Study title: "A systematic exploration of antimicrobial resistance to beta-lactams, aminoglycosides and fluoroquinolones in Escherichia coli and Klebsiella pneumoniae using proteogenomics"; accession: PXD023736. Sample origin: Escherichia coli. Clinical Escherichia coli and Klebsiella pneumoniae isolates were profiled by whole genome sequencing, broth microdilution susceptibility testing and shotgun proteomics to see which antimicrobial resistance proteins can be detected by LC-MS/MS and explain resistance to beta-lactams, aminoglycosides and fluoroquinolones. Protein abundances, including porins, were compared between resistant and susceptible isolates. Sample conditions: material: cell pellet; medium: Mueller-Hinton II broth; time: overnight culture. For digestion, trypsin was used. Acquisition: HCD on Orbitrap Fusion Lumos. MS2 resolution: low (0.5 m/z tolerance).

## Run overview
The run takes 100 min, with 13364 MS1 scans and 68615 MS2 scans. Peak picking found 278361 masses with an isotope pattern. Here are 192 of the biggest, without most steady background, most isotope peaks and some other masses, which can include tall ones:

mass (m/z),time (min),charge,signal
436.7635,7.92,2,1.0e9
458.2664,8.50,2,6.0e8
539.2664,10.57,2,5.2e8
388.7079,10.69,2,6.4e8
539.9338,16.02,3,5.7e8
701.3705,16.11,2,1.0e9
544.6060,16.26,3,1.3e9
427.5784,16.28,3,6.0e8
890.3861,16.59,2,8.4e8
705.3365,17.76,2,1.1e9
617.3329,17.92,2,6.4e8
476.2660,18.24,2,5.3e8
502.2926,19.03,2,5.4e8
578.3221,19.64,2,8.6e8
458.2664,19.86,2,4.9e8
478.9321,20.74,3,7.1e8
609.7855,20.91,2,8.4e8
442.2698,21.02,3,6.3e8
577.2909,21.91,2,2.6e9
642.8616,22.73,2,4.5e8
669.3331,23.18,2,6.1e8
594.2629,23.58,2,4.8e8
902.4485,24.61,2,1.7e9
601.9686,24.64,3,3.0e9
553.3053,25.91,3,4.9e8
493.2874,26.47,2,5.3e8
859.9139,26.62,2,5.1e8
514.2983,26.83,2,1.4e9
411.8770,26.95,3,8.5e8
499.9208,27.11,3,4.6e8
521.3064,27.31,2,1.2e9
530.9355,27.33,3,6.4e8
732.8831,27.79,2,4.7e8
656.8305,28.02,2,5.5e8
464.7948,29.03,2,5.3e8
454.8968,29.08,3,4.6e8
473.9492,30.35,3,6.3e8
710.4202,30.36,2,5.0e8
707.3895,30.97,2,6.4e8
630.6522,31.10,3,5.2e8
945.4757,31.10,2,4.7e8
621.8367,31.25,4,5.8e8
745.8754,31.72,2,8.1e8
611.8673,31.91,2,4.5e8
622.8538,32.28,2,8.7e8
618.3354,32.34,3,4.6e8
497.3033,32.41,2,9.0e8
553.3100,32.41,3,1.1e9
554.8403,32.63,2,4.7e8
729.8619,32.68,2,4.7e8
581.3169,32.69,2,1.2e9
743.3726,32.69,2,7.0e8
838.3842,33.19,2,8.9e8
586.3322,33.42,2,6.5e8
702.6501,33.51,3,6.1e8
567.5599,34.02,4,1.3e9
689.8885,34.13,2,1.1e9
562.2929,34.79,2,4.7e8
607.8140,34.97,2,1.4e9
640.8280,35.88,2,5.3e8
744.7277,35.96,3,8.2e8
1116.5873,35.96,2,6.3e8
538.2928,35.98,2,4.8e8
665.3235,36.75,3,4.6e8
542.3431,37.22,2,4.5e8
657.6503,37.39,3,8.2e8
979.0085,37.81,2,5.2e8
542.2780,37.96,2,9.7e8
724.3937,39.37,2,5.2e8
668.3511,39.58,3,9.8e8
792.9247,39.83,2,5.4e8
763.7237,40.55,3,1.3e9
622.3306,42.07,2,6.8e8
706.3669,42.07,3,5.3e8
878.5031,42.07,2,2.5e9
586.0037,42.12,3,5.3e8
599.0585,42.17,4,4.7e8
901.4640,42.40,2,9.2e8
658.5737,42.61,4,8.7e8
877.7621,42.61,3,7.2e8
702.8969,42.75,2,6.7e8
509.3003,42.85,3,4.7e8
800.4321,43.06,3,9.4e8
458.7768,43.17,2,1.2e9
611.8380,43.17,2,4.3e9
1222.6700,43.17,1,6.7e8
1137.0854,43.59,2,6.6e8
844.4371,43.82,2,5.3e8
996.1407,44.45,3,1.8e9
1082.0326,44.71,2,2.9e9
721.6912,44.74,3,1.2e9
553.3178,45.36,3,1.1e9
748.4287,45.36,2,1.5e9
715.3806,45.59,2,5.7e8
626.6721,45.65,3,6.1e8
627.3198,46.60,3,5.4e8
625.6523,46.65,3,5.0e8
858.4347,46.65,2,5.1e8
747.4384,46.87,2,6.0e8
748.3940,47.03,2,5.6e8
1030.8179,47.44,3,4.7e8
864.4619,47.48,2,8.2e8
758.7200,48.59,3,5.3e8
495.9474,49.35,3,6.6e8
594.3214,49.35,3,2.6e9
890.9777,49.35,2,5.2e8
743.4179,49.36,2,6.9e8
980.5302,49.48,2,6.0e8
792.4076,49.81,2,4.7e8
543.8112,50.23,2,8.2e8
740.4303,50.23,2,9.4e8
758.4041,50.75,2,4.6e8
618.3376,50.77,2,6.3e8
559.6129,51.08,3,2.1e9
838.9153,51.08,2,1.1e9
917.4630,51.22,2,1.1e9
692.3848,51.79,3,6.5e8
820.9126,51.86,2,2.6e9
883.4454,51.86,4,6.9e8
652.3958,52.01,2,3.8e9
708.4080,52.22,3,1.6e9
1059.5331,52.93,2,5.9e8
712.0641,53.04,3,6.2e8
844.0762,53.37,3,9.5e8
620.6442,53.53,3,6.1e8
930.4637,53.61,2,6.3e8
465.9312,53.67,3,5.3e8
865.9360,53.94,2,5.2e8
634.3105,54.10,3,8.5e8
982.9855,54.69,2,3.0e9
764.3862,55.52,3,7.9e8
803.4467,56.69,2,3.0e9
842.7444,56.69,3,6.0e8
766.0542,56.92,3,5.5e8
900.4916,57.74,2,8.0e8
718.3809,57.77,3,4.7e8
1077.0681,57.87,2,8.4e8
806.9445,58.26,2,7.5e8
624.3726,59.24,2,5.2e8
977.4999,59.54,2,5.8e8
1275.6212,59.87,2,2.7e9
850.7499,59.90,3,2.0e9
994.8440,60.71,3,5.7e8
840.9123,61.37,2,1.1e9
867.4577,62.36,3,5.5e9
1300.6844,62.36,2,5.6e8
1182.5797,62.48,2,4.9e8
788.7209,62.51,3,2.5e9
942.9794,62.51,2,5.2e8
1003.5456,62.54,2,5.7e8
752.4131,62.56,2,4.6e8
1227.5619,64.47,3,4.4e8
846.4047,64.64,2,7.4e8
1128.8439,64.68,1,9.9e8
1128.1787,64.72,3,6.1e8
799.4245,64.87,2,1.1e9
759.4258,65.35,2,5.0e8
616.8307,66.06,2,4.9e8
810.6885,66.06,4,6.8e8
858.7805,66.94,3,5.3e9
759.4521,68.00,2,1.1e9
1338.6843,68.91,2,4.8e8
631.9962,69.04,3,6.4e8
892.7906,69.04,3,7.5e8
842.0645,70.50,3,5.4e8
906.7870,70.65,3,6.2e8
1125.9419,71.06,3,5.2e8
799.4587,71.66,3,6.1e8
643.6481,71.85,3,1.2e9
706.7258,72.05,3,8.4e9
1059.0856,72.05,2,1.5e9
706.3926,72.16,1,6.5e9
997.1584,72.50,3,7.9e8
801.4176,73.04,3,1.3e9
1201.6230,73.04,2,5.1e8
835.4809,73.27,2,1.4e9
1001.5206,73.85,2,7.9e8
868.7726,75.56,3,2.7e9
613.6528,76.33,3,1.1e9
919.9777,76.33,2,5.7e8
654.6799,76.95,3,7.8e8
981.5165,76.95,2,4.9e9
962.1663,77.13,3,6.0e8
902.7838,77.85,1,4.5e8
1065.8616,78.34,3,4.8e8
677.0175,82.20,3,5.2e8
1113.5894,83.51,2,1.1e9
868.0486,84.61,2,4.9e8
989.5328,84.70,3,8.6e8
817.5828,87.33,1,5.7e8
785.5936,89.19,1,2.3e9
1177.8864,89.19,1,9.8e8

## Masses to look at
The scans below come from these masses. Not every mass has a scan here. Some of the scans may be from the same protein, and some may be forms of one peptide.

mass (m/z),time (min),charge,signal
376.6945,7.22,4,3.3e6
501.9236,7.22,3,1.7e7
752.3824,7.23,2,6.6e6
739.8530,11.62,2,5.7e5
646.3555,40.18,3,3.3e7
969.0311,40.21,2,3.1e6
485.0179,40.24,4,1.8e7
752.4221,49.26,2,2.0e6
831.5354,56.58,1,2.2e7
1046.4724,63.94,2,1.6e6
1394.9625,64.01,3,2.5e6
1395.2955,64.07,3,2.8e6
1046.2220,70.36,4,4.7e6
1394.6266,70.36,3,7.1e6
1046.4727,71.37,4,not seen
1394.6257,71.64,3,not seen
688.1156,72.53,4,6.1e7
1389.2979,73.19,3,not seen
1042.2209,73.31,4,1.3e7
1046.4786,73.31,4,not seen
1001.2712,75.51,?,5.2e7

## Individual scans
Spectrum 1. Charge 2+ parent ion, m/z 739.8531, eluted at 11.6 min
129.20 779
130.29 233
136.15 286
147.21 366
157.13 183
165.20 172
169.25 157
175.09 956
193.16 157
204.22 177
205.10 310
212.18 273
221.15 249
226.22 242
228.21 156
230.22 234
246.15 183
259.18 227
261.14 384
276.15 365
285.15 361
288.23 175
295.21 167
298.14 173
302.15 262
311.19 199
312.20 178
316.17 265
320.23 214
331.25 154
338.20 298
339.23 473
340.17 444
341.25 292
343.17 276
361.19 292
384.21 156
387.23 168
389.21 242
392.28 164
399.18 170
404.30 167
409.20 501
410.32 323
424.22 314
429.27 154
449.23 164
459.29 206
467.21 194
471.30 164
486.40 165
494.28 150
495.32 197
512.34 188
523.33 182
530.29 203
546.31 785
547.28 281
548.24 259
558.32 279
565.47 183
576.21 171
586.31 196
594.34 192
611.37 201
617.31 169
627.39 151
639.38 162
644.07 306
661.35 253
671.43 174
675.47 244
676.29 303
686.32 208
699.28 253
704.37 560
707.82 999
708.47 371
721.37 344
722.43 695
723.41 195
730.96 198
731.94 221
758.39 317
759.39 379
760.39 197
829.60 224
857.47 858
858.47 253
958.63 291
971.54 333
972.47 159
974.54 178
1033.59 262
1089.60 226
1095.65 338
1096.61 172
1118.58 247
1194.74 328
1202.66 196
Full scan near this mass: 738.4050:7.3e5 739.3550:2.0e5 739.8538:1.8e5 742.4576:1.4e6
Candidates:
  MTQFNPVDHPHR [99%]
Annotation: y1 175.09, y2 312.20, y3 409.20, y4 546.31, y5 661.35, y6 760.39, y7 857.47, y7 2+ 429.27, y8 971.54, y8 2+ 486.40, y9 1118.58, b3 361.19, y1-H2O 157.13, y2-NH3 295.21, b3-H2O 343.17, a2 205.10, a5 594.34, precursor-H2O 2+ 730.96, y4 13C 547.28, y7 13C 858.47, y8 13C 972.47

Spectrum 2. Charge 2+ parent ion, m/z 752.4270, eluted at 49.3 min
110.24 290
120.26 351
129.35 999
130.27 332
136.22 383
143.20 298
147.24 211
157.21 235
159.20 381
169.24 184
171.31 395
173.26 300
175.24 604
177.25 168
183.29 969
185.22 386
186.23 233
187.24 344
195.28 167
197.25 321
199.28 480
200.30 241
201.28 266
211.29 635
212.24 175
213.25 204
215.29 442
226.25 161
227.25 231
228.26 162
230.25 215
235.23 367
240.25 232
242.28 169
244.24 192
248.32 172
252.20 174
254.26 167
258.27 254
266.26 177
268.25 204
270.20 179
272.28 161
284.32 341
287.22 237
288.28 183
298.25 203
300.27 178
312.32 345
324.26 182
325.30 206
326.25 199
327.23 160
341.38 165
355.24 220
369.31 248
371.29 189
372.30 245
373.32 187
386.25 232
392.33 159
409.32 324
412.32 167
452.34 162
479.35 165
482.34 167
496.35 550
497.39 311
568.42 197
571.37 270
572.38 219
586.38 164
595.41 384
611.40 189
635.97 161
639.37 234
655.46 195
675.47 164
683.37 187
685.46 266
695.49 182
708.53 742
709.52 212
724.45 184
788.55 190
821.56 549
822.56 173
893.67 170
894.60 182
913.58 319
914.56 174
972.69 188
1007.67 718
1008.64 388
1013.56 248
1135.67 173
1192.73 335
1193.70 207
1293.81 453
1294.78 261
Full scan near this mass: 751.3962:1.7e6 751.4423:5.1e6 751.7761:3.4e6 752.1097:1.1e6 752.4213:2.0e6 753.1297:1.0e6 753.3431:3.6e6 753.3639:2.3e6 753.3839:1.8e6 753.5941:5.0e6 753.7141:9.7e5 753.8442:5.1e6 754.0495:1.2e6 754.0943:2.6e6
Candidates:
  PLTGQWILVSPHR [99%]
Annotation: y1 175.24, y3 409.32, y4 496.35, y5 595.41, y6 708.53, y7 821.56, y8 1007.67, y9 1135.67, y9 2+ 568.42, y10 1192.73, y11 1293.81, b2 211.29, b4 369.31, b6 683.37, y1-H2O 157.21, y3-NH3 392.33, a2 183.29, a3 284.32, a4 341.38, a6 655.46, b3 or y2 312.32, b5-H2O or y4-NH3 479.35, immonium H 110.24, immonium W 159.20, y6 13C 709.52, y7 13C 822.56, y10 13C 1193.70, y11 13C 1294.78

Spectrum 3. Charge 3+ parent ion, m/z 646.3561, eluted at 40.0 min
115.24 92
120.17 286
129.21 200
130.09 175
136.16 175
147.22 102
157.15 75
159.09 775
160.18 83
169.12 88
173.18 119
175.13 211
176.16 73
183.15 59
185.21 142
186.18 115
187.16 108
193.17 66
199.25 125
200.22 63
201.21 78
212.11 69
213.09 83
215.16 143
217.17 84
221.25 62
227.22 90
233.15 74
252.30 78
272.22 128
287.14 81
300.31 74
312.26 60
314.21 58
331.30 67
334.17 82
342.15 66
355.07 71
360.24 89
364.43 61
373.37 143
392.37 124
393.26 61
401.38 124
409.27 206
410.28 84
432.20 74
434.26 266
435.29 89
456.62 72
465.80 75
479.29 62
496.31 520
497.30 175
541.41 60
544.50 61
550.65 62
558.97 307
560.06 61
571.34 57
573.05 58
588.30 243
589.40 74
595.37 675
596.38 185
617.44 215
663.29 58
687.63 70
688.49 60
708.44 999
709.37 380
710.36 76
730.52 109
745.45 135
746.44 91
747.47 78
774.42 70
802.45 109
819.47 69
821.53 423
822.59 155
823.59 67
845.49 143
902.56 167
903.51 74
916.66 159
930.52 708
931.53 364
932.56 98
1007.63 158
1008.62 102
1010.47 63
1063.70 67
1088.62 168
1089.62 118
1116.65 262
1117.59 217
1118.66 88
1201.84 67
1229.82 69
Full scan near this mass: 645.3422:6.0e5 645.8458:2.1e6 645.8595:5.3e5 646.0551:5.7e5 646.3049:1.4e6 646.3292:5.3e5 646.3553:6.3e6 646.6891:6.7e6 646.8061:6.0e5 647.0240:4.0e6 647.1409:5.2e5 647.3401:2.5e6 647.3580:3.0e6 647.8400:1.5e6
Against scan 2, this peptide measures about 433.21 Da heavier. Shared peaks include that scan's y1, y3, y4, y5, y6, y7 and y8. Moved by the same mass: that scan's b4 to 802.45 (b7 here), b6 to 1116.65 (b9 here).
Candidates:
  RYNPLTGQWILVSPHR [99%]
Annotation: y1 175.13, y2 312.26, y3 409.27, y4 496.31, y5 595.37, y6 708.44, y7 821.53, y8 1007.63, b3 434.26, b6 745.45, b6 2+ 373.37, b7 802.45, b8 930.52, b8 2+ 465.80, b9 1116.65, b9 2+ 558.97, b10 1229.82, y4-NH3 479.29, a1 129.21, a7 774.42, immonium Y 136.16, immonium W 159.09, b3 13C 435.29, y4 13C 497.30, y5 13C 596.38, y6 13C 709.37, y7 13C 822.59, b8 13C 931.53, y8 13C 1008.62, b9 13C 1117.59

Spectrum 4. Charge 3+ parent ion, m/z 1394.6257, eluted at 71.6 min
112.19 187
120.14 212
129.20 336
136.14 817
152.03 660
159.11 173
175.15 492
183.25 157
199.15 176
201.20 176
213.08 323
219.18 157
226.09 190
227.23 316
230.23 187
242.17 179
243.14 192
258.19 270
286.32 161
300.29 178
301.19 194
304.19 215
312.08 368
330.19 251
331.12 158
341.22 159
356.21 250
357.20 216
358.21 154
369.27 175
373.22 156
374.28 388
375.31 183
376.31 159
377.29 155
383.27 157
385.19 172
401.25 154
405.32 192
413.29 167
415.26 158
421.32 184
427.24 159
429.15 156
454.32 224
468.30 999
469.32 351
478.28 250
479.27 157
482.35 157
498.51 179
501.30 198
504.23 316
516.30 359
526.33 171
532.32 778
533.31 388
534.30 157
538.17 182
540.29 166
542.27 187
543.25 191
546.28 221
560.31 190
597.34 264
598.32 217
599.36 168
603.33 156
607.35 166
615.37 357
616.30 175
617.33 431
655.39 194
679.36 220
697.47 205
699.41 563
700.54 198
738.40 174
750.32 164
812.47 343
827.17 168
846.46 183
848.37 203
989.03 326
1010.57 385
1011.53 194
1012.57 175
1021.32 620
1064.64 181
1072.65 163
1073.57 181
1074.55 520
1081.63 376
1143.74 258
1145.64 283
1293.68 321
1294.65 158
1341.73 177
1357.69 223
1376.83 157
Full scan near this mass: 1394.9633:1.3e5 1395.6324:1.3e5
Candidates:
  VTGDKNPDYTGTYVFTNDFAALMSDTPDAPESNDPLM[+15.9949]R [90%]
Annotation: y1 175.15, y4 532.32, y7 848.37, y9 1074.55, y10 1145.64, y12 1357.69, y12 2+ 679.36, b2 201.20, b3 258.19, b4 373.22, b5 501.30, b6 615.37, b10 2+ 546.28, y2-H2O 304.19, b6-H2O 597.34, b10-H2O 1073.57, a3 230.23, immonium F 120.14, immonium Y 136.14, b6 13C 616.30

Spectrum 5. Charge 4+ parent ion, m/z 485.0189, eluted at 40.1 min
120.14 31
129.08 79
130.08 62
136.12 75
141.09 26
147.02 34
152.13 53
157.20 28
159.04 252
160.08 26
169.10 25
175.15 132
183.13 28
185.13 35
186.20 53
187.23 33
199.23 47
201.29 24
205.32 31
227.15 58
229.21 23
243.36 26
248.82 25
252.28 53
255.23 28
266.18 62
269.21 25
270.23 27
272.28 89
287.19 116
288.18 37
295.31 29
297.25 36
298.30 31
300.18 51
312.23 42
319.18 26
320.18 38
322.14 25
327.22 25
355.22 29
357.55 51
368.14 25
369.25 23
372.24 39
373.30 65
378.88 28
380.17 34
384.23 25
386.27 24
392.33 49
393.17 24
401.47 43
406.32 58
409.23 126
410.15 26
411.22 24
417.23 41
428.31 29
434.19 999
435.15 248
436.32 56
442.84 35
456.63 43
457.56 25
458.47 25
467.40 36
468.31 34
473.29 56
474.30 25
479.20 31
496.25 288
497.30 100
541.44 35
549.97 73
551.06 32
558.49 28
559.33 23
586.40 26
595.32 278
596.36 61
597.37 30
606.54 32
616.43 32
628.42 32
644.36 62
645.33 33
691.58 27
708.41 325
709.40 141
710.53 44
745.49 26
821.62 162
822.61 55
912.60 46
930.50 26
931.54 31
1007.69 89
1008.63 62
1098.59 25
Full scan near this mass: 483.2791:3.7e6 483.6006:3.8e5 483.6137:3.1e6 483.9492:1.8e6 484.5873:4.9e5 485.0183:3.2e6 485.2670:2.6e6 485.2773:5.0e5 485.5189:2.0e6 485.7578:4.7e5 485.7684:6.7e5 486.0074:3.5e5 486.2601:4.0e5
The same neutral mass as scan 3, at another charge and at about the same time. Recurring here: that scan's y1, y2, y3, y4, y5, y6, y7 and y8.
Candidates:
  RYNPLTGQWILVSPHR [99%]
Annotation: y1 175.15, y2 312.23, y3 409.23, y4 496.25, y5 595.32, y6 708.41, y7 821.62, y8 1007.69, b2 320.18, b3 434.19, b5 644.36, b6 745.49, b8 930.50, b3-NH3 417.23, a1 129.08, immonium Y 136.12, immonium W 159.04, y3 13C 410.15, b3 13C 435.15, y4 13C 497.30, y5 13C 596.36, b5 13C 645.33, y6 13C 709.40, y7 13C 822.61, y8 13C 1008.63

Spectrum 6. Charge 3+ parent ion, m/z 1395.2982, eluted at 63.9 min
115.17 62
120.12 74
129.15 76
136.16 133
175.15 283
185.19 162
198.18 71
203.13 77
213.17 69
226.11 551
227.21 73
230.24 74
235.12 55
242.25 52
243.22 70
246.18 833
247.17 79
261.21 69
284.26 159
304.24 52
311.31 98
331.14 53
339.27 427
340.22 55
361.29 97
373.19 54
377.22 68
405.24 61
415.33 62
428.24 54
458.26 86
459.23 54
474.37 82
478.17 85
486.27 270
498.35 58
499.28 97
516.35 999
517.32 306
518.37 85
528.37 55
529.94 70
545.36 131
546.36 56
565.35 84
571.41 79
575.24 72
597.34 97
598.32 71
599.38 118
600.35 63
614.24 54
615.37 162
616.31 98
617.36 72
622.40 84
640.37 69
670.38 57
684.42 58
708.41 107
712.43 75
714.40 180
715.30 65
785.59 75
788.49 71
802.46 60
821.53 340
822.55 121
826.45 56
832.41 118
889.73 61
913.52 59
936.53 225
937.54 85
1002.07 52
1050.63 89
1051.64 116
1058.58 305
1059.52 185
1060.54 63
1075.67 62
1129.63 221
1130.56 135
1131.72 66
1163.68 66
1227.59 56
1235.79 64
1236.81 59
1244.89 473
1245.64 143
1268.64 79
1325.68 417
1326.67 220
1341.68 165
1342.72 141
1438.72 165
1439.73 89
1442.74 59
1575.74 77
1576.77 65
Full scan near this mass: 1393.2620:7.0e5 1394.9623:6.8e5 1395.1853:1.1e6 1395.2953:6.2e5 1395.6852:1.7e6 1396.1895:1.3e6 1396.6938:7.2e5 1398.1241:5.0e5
Candidates:
  VTGDKNPDYTGTYVFTNDFAALM[+15.9949]SDTPDAPESNDPLMR via the M+2 peak [85%]
Annotation: y1 175.15, y4 516.35, y7 832.41, y9 1058.58, y9 2+ 529.94, y10 1129.63, y10 2+ 565.35, y12 1341.68, y13 1442.74, b4 373.19, b6 615.37, b7 712.43, y4-H2O 498.35, y4-NH3 499.28, y11-NH3 1227.59, b6-H2O 597.34, a3 230.24, a7 684.42, immonium F 120.12, immonium Y 136.16, y4 13C 517.32, y9 13C 1059.52, y12 13C 1342.72

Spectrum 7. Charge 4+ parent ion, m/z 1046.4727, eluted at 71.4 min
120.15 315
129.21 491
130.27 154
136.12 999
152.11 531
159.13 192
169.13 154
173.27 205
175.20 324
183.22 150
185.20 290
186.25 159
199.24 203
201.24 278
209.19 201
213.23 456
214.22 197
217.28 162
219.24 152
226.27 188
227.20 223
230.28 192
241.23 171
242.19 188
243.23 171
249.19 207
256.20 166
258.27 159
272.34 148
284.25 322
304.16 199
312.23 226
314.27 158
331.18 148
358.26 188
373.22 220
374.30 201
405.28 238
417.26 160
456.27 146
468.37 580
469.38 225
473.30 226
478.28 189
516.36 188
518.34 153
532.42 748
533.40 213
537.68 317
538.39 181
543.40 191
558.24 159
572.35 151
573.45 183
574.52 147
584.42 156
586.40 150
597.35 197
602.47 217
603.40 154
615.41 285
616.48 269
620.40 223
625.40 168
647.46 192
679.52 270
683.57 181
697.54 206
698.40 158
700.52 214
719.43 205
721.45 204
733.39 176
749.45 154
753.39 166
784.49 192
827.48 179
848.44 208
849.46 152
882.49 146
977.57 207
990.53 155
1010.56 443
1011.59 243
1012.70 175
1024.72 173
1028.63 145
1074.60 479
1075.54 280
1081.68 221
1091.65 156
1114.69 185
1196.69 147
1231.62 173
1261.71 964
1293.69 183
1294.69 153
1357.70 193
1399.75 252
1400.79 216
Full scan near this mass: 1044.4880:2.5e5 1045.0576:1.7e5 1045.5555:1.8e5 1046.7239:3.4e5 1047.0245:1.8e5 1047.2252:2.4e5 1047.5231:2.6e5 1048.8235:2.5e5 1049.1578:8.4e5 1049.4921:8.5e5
Candidates:
  VTGDKNPDYTGTYVFTNDFAALMSDTPDAPESNDPLM[+15.9949]R via the M+1 peak [85%]
  VTGDKNPDYTGTYVFTN[+0.9840]DFAALMSDTPDAPESNDPLM[+15.9949]R [5%]
The extra dalton could be deamidation or an isotope peak.
Annotation (best match): y1 175.20, y4 532.42, y5 647.46, y7 848.44, y8 977.57, y9 1074.60, y10 2+ 573.45, y12 1357.70, y12 2+ 679.52, b2 201.24, b3 258.27, b4 373.22, b6 615.41, b8 827.48, b9 990.53, b10 1091.65, b12 2+ 625.40, b23 2+ 1261.71, b2-H2O 183.22, b6-H2O 597.35, b12-H2O 1231.62, a2 173.27, a3 230.28, immonium F 120.15, immonium Y 136.12, y4 13C 533.40, y9 13C 1075.54

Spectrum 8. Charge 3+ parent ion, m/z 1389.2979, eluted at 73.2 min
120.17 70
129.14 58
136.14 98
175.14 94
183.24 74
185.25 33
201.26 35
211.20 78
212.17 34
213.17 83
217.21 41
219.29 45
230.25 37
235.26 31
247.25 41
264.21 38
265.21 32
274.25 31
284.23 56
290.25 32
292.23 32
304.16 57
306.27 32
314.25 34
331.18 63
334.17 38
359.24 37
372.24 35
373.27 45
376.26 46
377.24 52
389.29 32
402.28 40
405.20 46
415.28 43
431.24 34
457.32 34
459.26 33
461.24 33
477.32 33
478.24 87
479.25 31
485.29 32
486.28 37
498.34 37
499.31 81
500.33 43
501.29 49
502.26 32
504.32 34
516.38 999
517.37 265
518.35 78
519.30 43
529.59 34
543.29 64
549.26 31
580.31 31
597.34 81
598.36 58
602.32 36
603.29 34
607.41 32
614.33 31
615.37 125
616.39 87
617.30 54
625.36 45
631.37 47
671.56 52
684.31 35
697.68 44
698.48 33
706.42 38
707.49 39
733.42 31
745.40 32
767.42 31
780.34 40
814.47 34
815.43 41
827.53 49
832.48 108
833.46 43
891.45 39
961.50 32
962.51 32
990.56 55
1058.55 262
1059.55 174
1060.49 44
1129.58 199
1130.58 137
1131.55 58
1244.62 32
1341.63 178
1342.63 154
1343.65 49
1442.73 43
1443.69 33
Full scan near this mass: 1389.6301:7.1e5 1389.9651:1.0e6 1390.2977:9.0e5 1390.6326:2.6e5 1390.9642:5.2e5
Relative to scan 4, the neutral mass is about 15.98 Da lighter. Shared peaks include that scan's b2, b4, b5, b6 and y1. Shifted by that mass: scan 4's y4 to 516.38, y7 to 832.48, y9 to 1058.55, y10 to 1129.58, y12 to 1341.63.
Candidates:
  VTGDKNPDYTGTYVFTNDFAALMSDTPDAPESNDPLMR [99%]
Annotation: y1 175.14, y2 306.27, y4 516.38, y5 631.37, y6 745.40, y7 832.48, y8 961.50, y9 1058.55, y10 1129.58, y11 1244.62, y12 1341.63, y13 1442.73, b2 201.26, b4 373.27, b5 501.29, b6 615.37, b8 827.53, b9 990.56, y3-NH3 402.28, y4-H2O 498.34, y4-NH3 499.31, y7-H2O 814.47, y7-NH3 815.43, b6-H2O 597.34, a3 230.25, immonium F 120.17, immonium Y 136.14, y4 13C 517.37, y7 13C 833.46, y9 13C 1059.55, y12 13C 1342.63, y13 13C 1443.69

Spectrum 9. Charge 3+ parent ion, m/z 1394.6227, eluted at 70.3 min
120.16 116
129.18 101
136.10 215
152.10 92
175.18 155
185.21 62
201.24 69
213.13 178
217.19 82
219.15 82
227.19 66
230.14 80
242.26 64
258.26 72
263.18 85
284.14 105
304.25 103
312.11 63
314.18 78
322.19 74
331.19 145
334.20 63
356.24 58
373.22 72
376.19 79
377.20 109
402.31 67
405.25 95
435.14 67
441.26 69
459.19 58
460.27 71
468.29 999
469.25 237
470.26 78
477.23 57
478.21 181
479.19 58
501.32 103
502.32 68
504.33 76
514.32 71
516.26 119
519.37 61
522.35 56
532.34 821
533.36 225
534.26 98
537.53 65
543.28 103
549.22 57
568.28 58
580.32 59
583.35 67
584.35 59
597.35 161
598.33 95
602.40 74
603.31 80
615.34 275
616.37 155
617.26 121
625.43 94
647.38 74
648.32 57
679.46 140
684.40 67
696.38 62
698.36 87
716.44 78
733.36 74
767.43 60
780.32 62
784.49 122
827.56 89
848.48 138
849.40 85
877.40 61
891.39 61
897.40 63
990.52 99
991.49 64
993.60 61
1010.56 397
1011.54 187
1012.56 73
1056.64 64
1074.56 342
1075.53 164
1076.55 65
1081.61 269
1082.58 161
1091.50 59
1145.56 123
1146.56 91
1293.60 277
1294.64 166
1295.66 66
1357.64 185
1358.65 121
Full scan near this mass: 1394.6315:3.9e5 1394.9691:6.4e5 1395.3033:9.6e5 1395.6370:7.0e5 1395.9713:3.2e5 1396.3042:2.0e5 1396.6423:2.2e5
The same precursor as scan 4. Recurring here: scan 4's b6, y1, y4, y7, y9, y10, y12 and y12 2+.
Candidates:
  VTGDKNPDYTGTYVFTNDFAALMSDTPDAPESNDPLM[+15.9949]R [99%]
Annotation: y1 175.18, y2 322.19, y4 532.34, y5 647.38, y7 848.48, y9 1074.56, y10 1145.56, y12 1357.64, y12 2+ 679.46, b2 201.24, b3 258.26, b4 373.22, b5 501.32, b6 615.34, b8 827.56, b9 990.52, b10 1091.50, b12 2+ 625.43, y2-H2O 304.25, y4-H2O 514.32, b6-H2O 597.35, a3 230.14, a7 684.40, immonium F 120.16, immonium Y 136.10, y4 13C 533.36, y7 13C 849.40, b9 13C 991.49, y9 13C 1075.53, y10 13C 1146.56, y12 13C 1358.65

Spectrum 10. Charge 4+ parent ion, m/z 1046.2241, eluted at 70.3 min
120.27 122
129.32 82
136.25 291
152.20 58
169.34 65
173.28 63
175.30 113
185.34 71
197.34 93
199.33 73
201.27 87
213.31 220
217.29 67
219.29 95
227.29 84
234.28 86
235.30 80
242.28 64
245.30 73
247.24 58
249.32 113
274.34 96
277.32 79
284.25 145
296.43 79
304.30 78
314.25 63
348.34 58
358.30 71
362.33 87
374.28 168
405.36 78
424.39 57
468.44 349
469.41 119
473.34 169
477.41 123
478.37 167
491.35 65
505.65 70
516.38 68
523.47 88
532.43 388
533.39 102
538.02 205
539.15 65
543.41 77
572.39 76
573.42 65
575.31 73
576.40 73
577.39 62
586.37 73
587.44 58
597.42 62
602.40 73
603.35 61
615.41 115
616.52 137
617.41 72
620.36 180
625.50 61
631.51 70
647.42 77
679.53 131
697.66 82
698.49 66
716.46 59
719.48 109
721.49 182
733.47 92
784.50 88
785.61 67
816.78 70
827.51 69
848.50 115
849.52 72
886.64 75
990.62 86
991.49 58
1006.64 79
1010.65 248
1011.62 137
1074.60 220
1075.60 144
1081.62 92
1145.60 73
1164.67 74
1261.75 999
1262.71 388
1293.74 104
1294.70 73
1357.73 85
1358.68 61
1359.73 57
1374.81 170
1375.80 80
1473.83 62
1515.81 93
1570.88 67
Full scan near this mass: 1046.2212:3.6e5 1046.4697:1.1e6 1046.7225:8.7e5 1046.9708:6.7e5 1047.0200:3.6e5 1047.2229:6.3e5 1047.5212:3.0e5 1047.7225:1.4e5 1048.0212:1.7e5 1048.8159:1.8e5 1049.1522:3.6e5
Same neutral mass as scan 4, in a different charge state. Recurring here: that scan's b6, y1, y4, y7, y9, y10, y12 and y12 2+.
Candidates:
  VTGDKNPDYTGTYVFTNDFAALMSDTPDAPESNDPLM[+15.9949]R [90%]
Annotation: y1 175.30, y4 532.43, y5 647.42, y7 848.50, y9 1074.60, y9 2+ 538.02, y10 1145.60, y12 1357.73, y12 2+ 679.53, b2 201.27, b6 615.41, b8 827.51, b9 990.62, b12 2+ 625.50, b23 2+ 1261.75, y2-H2O 304.30, b6-H2O 597.42, a2 173.28, a5 473.34, immonium F 120.27, immonium Y 136.25, y4 13C 533.39, y7 13C 849.52, b9 13C 991.49, y9 13C 1075.60, y12 13C 1358.68

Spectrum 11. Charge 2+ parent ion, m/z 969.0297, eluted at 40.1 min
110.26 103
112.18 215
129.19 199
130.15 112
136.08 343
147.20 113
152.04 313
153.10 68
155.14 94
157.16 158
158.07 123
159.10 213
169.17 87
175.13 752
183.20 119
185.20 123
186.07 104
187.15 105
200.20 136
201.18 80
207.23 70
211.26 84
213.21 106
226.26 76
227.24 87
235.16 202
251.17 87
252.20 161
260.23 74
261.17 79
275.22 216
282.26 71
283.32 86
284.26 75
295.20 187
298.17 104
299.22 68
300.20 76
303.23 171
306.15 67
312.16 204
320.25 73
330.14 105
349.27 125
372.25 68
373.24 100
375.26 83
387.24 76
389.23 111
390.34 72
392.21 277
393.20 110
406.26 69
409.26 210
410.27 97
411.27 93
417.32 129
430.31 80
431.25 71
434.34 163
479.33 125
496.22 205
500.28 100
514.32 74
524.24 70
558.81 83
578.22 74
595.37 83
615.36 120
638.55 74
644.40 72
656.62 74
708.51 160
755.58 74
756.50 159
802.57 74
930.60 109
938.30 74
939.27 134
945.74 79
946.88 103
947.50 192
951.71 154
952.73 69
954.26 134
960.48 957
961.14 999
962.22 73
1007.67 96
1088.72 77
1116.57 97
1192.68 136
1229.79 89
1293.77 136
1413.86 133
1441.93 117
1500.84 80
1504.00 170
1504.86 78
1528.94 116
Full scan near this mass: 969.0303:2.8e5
The same neutral mass as scan 3, at another charge and at about the same time. Recurring here: that scan's b10, y1, y2, y3, y4, y5, y6 and y8.
Candidates:
  RYNPLTGQWILVSPHR [99%]
Annotation: y1 175.13, y2 312.16, y3 409.26, y4 496.22, y5 595.37, y6 708.51, y8 1007.67, y10 1192.68, y11 1293.77, y13 1504.00, b2 320.25, b3 434.34, b5 644.40, b7 802.57, b8 930.60, b9 1116.57, b10 1229.79, b12 1441.93, b13 1528.94, y1-H2O 157.16, y2-NH3 295.20, y3-NH3 392.21, y4-NH3 479.33, y5-NH3 578.22, y11-H2O 2+ 638.55, b2-NH3 303.23, b3-NH3 417.32, b4-NH3 514.32, a1 129.19, a3 406.26, a9 1088.72, a13 1500.84, precursor-H2O 2+ 960.48, immonium H 110.26, immonium Y 136.08, immonium W 159.10, y13 13C 1504.86

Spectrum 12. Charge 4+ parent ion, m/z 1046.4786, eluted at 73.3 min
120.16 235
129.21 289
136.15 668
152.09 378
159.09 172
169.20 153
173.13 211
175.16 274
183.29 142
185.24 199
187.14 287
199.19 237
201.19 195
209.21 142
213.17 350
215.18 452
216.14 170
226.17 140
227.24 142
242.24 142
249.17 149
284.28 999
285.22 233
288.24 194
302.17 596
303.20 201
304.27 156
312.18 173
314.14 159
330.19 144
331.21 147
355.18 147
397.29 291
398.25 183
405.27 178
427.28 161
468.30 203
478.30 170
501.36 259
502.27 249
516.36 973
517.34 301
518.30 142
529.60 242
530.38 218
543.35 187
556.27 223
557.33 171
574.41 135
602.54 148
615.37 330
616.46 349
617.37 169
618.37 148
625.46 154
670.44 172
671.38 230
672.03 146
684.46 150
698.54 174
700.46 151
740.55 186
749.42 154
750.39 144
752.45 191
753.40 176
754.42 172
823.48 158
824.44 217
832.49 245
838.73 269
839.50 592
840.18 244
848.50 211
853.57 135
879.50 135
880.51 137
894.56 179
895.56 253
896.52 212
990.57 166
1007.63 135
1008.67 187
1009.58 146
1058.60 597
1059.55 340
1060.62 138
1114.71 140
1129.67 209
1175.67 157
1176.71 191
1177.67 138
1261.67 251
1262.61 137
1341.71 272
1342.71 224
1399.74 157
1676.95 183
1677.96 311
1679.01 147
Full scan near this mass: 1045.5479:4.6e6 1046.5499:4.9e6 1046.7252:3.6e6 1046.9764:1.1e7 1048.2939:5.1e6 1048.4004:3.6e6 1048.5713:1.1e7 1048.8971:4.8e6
Candidates:
  VTGDKNPDYTGTYVFTNDFAALM[+15.9949]SDTPDAPESNDPLMR via the M+1 peak [85%]
Annotation: y1 175.16, y4 516.36, y7 832.49, y9 1058.60, y10 1129.67, y12 1341.71, y12 2+ 671.38, b2 201.19, b5 501.36, b6 615.37, b9 990.57, b12 2+ 625.46, b16 2+ 880.51, y2-H2O 288.24, a2 173.13, a7 684.46, immonium F 120.16, immonium Y 136.15, y4 13C 517.34, y9 13C 1059.55, y12 13C 1342.71

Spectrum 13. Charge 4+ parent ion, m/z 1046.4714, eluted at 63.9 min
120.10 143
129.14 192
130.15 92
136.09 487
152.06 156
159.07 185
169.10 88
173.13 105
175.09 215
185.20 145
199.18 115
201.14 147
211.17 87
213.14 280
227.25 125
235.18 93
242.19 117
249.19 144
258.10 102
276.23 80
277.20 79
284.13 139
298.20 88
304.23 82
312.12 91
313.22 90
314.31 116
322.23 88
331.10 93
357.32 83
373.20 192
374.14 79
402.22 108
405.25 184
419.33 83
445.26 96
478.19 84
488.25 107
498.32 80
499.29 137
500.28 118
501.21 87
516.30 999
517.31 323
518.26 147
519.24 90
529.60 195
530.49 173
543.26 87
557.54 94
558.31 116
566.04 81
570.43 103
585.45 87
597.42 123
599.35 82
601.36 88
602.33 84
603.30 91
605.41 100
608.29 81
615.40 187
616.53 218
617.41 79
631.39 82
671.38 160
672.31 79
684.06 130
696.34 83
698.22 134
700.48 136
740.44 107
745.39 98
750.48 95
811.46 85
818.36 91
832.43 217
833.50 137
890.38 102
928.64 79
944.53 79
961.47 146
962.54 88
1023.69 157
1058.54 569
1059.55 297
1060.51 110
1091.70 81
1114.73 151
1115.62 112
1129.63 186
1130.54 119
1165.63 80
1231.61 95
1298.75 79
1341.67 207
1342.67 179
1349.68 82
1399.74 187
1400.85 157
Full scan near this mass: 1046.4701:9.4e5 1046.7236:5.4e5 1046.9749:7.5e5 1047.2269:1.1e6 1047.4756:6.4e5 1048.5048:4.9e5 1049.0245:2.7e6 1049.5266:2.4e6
Candidates:
  VTGDKNPDYTGTYVFTNDFAALM[+15.9949]SDTPDAPESNDPLMR via the M+1 peak [80%]
  VTGDKNPDYTGTYVFTN[+0.9840]DFAALM[+15.9949]SDTPDAPESNDPLMR [5%]
The extra dalton could be deamidation or an isotope peak.
Annotation (best match): y1 175.09, y3 419.33, y4 516.30, y5 631.39, y6 745.39, y7 832.43, y8 961.47, y9 1058.54, y10 1129.63, y12 1341.67, y12 2+ 671.38, b2 201.14, b3 258.10, b4 373.20, b6 615.40, y3-NH3 402.22, y4-H2O 498.32, y4-NH3 499.29, y8-NH3 944.53, b12-H2O 1231.61, b17-H2O 2+ 928.64, a2 173.13, immonium F 120.10, immonium Y 136.09, y4 13C 517.31, y7 13C 833.50, y8 13C 962.54, y9 13C 1059.55, y12 13C 1342.67

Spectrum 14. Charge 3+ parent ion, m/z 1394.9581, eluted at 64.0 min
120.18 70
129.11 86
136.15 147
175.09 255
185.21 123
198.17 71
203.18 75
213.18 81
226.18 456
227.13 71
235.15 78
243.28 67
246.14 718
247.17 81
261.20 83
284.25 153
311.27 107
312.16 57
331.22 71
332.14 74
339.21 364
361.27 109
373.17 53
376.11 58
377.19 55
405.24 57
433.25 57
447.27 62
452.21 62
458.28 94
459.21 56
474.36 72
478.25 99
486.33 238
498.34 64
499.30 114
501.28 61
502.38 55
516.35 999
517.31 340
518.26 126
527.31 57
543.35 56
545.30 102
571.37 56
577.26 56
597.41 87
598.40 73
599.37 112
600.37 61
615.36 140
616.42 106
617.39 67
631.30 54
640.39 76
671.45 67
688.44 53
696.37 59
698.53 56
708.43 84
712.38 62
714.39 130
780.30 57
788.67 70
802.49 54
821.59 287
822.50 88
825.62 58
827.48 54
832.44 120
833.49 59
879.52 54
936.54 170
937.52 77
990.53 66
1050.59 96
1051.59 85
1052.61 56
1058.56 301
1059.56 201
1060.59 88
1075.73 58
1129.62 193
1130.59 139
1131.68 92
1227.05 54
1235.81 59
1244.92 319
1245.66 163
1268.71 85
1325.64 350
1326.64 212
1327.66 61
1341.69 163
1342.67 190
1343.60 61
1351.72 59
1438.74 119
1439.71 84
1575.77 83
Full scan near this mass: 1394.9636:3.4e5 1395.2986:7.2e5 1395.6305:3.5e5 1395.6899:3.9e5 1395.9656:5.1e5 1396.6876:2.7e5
Candidates:
  VTGDKNPDYTGTYVFTNDFAALM[+15.9949]SDTPDAPESNDPLMR via the M+1 peak [70%]
  VTGDKNPDYTGTYVFTN[+0.9840]DFAALM[+15.9949]SDTPDAPESNDPLMR [10%]
The extra dalton could be deamidation or an isotope peak.
Annotation (best match): y1 175.09, y4 516.35, y5 631.30, y7 832.44, y9 1058.56, y10 1129.62, y12 1341.69, y12 2+ 671.45, b5 501.28, b6 615.36, b7 712.38, b8 827.48, b9 990.53, y4-H2O 498.34, y4-NH3 499.30, b6-H2O 597.41, immonium F 120.18, immonium Y 136.15, y4 13C 517.31, y7 13C 833.49, y9 13C 1059.56

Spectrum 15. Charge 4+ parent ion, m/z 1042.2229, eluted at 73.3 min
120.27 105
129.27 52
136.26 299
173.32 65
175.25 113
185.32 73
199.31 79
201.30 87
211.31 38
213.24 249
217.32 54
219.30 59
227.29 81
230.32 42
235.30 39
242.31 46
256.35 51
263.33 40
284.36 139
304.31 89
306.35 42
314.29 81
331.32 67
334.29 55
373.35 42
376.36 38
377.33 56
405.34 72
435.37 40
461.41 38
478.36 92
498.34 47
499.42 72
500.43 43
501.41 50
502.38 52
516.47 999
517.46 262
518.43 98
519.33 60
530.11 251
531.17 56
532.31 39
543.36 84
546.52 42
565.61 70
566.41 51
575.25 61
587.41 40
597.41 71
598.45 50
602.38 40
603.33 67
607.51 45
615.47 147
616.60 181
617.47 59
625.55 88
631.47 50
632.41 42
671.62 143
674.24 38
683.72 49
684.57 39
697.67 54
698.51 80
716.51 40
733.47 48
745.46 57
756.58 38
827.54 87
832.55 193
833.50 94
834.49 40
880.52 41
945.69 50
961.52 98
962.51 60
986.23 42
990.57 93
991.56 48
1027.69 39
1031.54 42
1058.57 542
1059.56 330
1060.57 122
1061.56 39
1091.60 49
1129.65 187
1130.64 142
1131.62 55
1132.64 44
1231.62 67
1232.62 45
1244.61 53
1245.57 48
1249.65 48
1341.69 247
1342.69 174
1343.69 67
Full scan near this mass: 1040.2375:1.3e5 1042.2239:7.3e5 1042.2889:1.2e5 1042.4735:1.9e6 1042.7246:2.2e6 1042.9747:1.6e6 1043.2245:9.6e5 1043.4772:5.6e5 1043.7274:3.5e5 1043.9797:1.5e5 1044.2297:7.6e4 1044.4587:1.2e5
The same neutral mass as scan 8, at another charge and at about the same time. Recurring here: that scan's y5, y6, y7, y8, y9, y10, y11 and y12.
Candidates:
  VTGDKNPDYTGTYVFTNDFAALMSDTPDAPESNDPLMR [99%]
Annotation: y1 175.25, y2 306.35, y4 516.47, y5 631.47, y6 745.46, y7 832.55, y8 961.52, y9 1058.57, y9 2+ 530.11, y10 1129.65, y11 1244.61, y12 1341.69, y12 2+ 671.62, b2 201.30, b5 501.41, b6 615.47, b8 827.54, b9 990.57, b10 1091.60, b12 1249.65, b12 2+ 625.55, b16 2+ 880.52, y4-NH3 499.42, b6-H2O 597.41, b12-H2O 1231.62, a2 173.32, a3 230.32, immonium F 120.27, immonium Y 136.26, y4 13C 517.46, y7 13C 833.50, y8 13C 962.51, b9 13C 991.56, y9 13C 1059.56, y11 13C 1245.57, y12 13C 1342.69

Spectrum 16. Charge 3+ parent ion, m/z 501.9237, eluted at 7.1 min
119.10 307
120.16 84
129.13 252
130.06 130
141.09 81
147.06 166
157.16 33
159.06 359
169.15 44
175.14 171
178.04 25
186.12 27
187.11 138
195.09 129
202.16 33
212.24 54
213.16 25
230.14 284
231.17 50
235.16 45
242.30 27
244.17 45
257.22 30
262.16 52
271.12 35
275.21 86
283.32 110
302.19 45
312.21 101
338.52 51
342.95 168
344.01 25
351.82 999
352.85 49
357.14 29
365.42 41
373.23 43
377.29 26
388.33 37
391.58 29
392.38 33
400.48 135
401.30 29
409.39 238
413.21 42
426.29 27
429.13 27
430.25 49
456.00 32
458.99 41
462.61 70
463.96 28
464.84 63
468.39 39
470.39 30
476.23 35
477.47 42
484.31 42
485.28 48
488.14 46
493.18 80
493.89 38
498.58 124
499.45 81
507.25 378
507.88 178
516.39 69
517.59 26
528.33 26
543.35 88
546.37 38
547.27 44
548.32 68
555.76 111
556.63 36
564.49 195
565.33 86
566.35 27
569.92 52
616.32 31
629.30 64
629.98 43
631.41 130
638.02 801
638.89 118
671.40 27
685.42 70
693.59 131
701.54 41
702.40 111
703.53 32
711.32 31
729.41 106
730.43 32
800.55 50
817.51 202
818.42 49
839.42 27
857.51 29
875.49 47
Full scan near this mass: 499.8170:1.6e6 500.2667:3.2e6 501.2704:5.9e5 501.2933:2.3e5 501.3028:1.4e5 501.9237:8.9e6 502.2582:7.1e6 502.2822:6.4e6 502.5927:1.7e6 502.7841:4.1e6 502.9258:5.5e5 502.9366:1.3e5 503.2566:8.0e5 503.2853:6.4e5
Candidates:
  TQFNPVDHPHRR [99%]
Annotation: y1 175.14, y4 2+ 283.32, y5 702.40, y5 2+ 351.82, y6 817.51, y6 2+ 409.39, y8 2+ 507.25, y9 2+ 564.49, y10 2+ 638.02, b2 230.14, b3 377.29, a2 202.16, y5 13C 703.53, y6 13C 818.42

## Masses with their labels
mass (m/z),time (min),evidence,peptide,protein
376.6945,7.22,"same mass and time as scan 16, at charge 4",TQFNPVDHPHRR,galT
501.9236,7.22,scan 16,TQFNPVDHPHRR,galT
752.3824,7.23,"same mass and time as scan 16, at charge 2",TQFNPVDHPHRR,galT
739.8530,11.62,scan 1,MTQFNPVDHPHR,galT
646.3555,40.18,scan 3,RYNPLTGQWILVSPHR,galT
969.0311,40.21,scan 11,RYNPLTGQWILVSPHR,galT
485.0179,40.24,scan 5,RYNPLTGQWILVSPHR,galT
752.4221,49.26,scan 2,PLTGQWILVSPHR,galT
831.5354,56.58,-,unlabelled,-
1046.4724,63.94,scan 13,VTGDKNPDYTGTYVFTNDFAALM[+15.9949]SDTPDAPESNDPLMR via the M+1 peak (uncertain),a variant or close relative of galT
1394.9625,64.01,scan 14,VTGDKNPDYTGTYVFTNDFAALM[+15.9949]SDTPDAPESNDPLMR via the M+1 peak (uncertain),"a variant or close relative of galT, if the peptide is right"
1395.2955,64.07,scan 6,VTGDKNPDYTGTYVFTNDFAALM[+15.9949]SDTPDAPESNDPLMR via the M+2 peak,a variant or close relative of galT
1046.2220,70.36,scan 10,VTGDKNPDYTGTYVFTNDFAALMSDTPDAPESNDPLM[+15.9949]R,a variant or close relative of galT
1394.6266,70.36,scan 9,VTGDKNPDYTGTYVFTNDFAALMSDTPDAPESNDPLM[+15.9949]R,a variant or close relative of galT
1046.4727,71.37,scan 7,VTGDKNPDYTGTYVFTNDFAALMSDTPDAPESNDPLM[+15.9949]R via the M+1 peak,a variant or close relative of galT
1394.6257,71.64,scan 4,VTGDKNPDYTGTYVFTNDFAALMSDTPDAPESNDPLM[+15.9949]R,a variant or close relative of galT
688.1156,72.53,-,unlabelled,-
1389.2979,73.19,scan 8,VTGDKNPDYTGTYVFTNDFAALMSDTPDAPESNDPLMR,a variant or close relative of galT
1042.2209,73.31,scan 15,VTGDKNPDYTGTYVFTNDFAALMSDTPDAPESNDPLMR,a variant or close relative of galT
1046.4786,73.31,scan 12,VTGDKNPDYTGTYVFTNDFAALM[+15.9949]SDTPDAPESNDPLMR via the M+1 peak,a variant or close relative of galT
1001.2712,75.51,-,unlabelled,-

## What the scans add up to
- Scans 1, 2, 3, 4, 5, 6, 7, 8, 9, 10, 11, 12, 13, 15 and 16: 5 peptides of Galactose-1-phosphate uridylyltransferase (galT, P09148) or of its close relatives. Scan 14 may belong here too.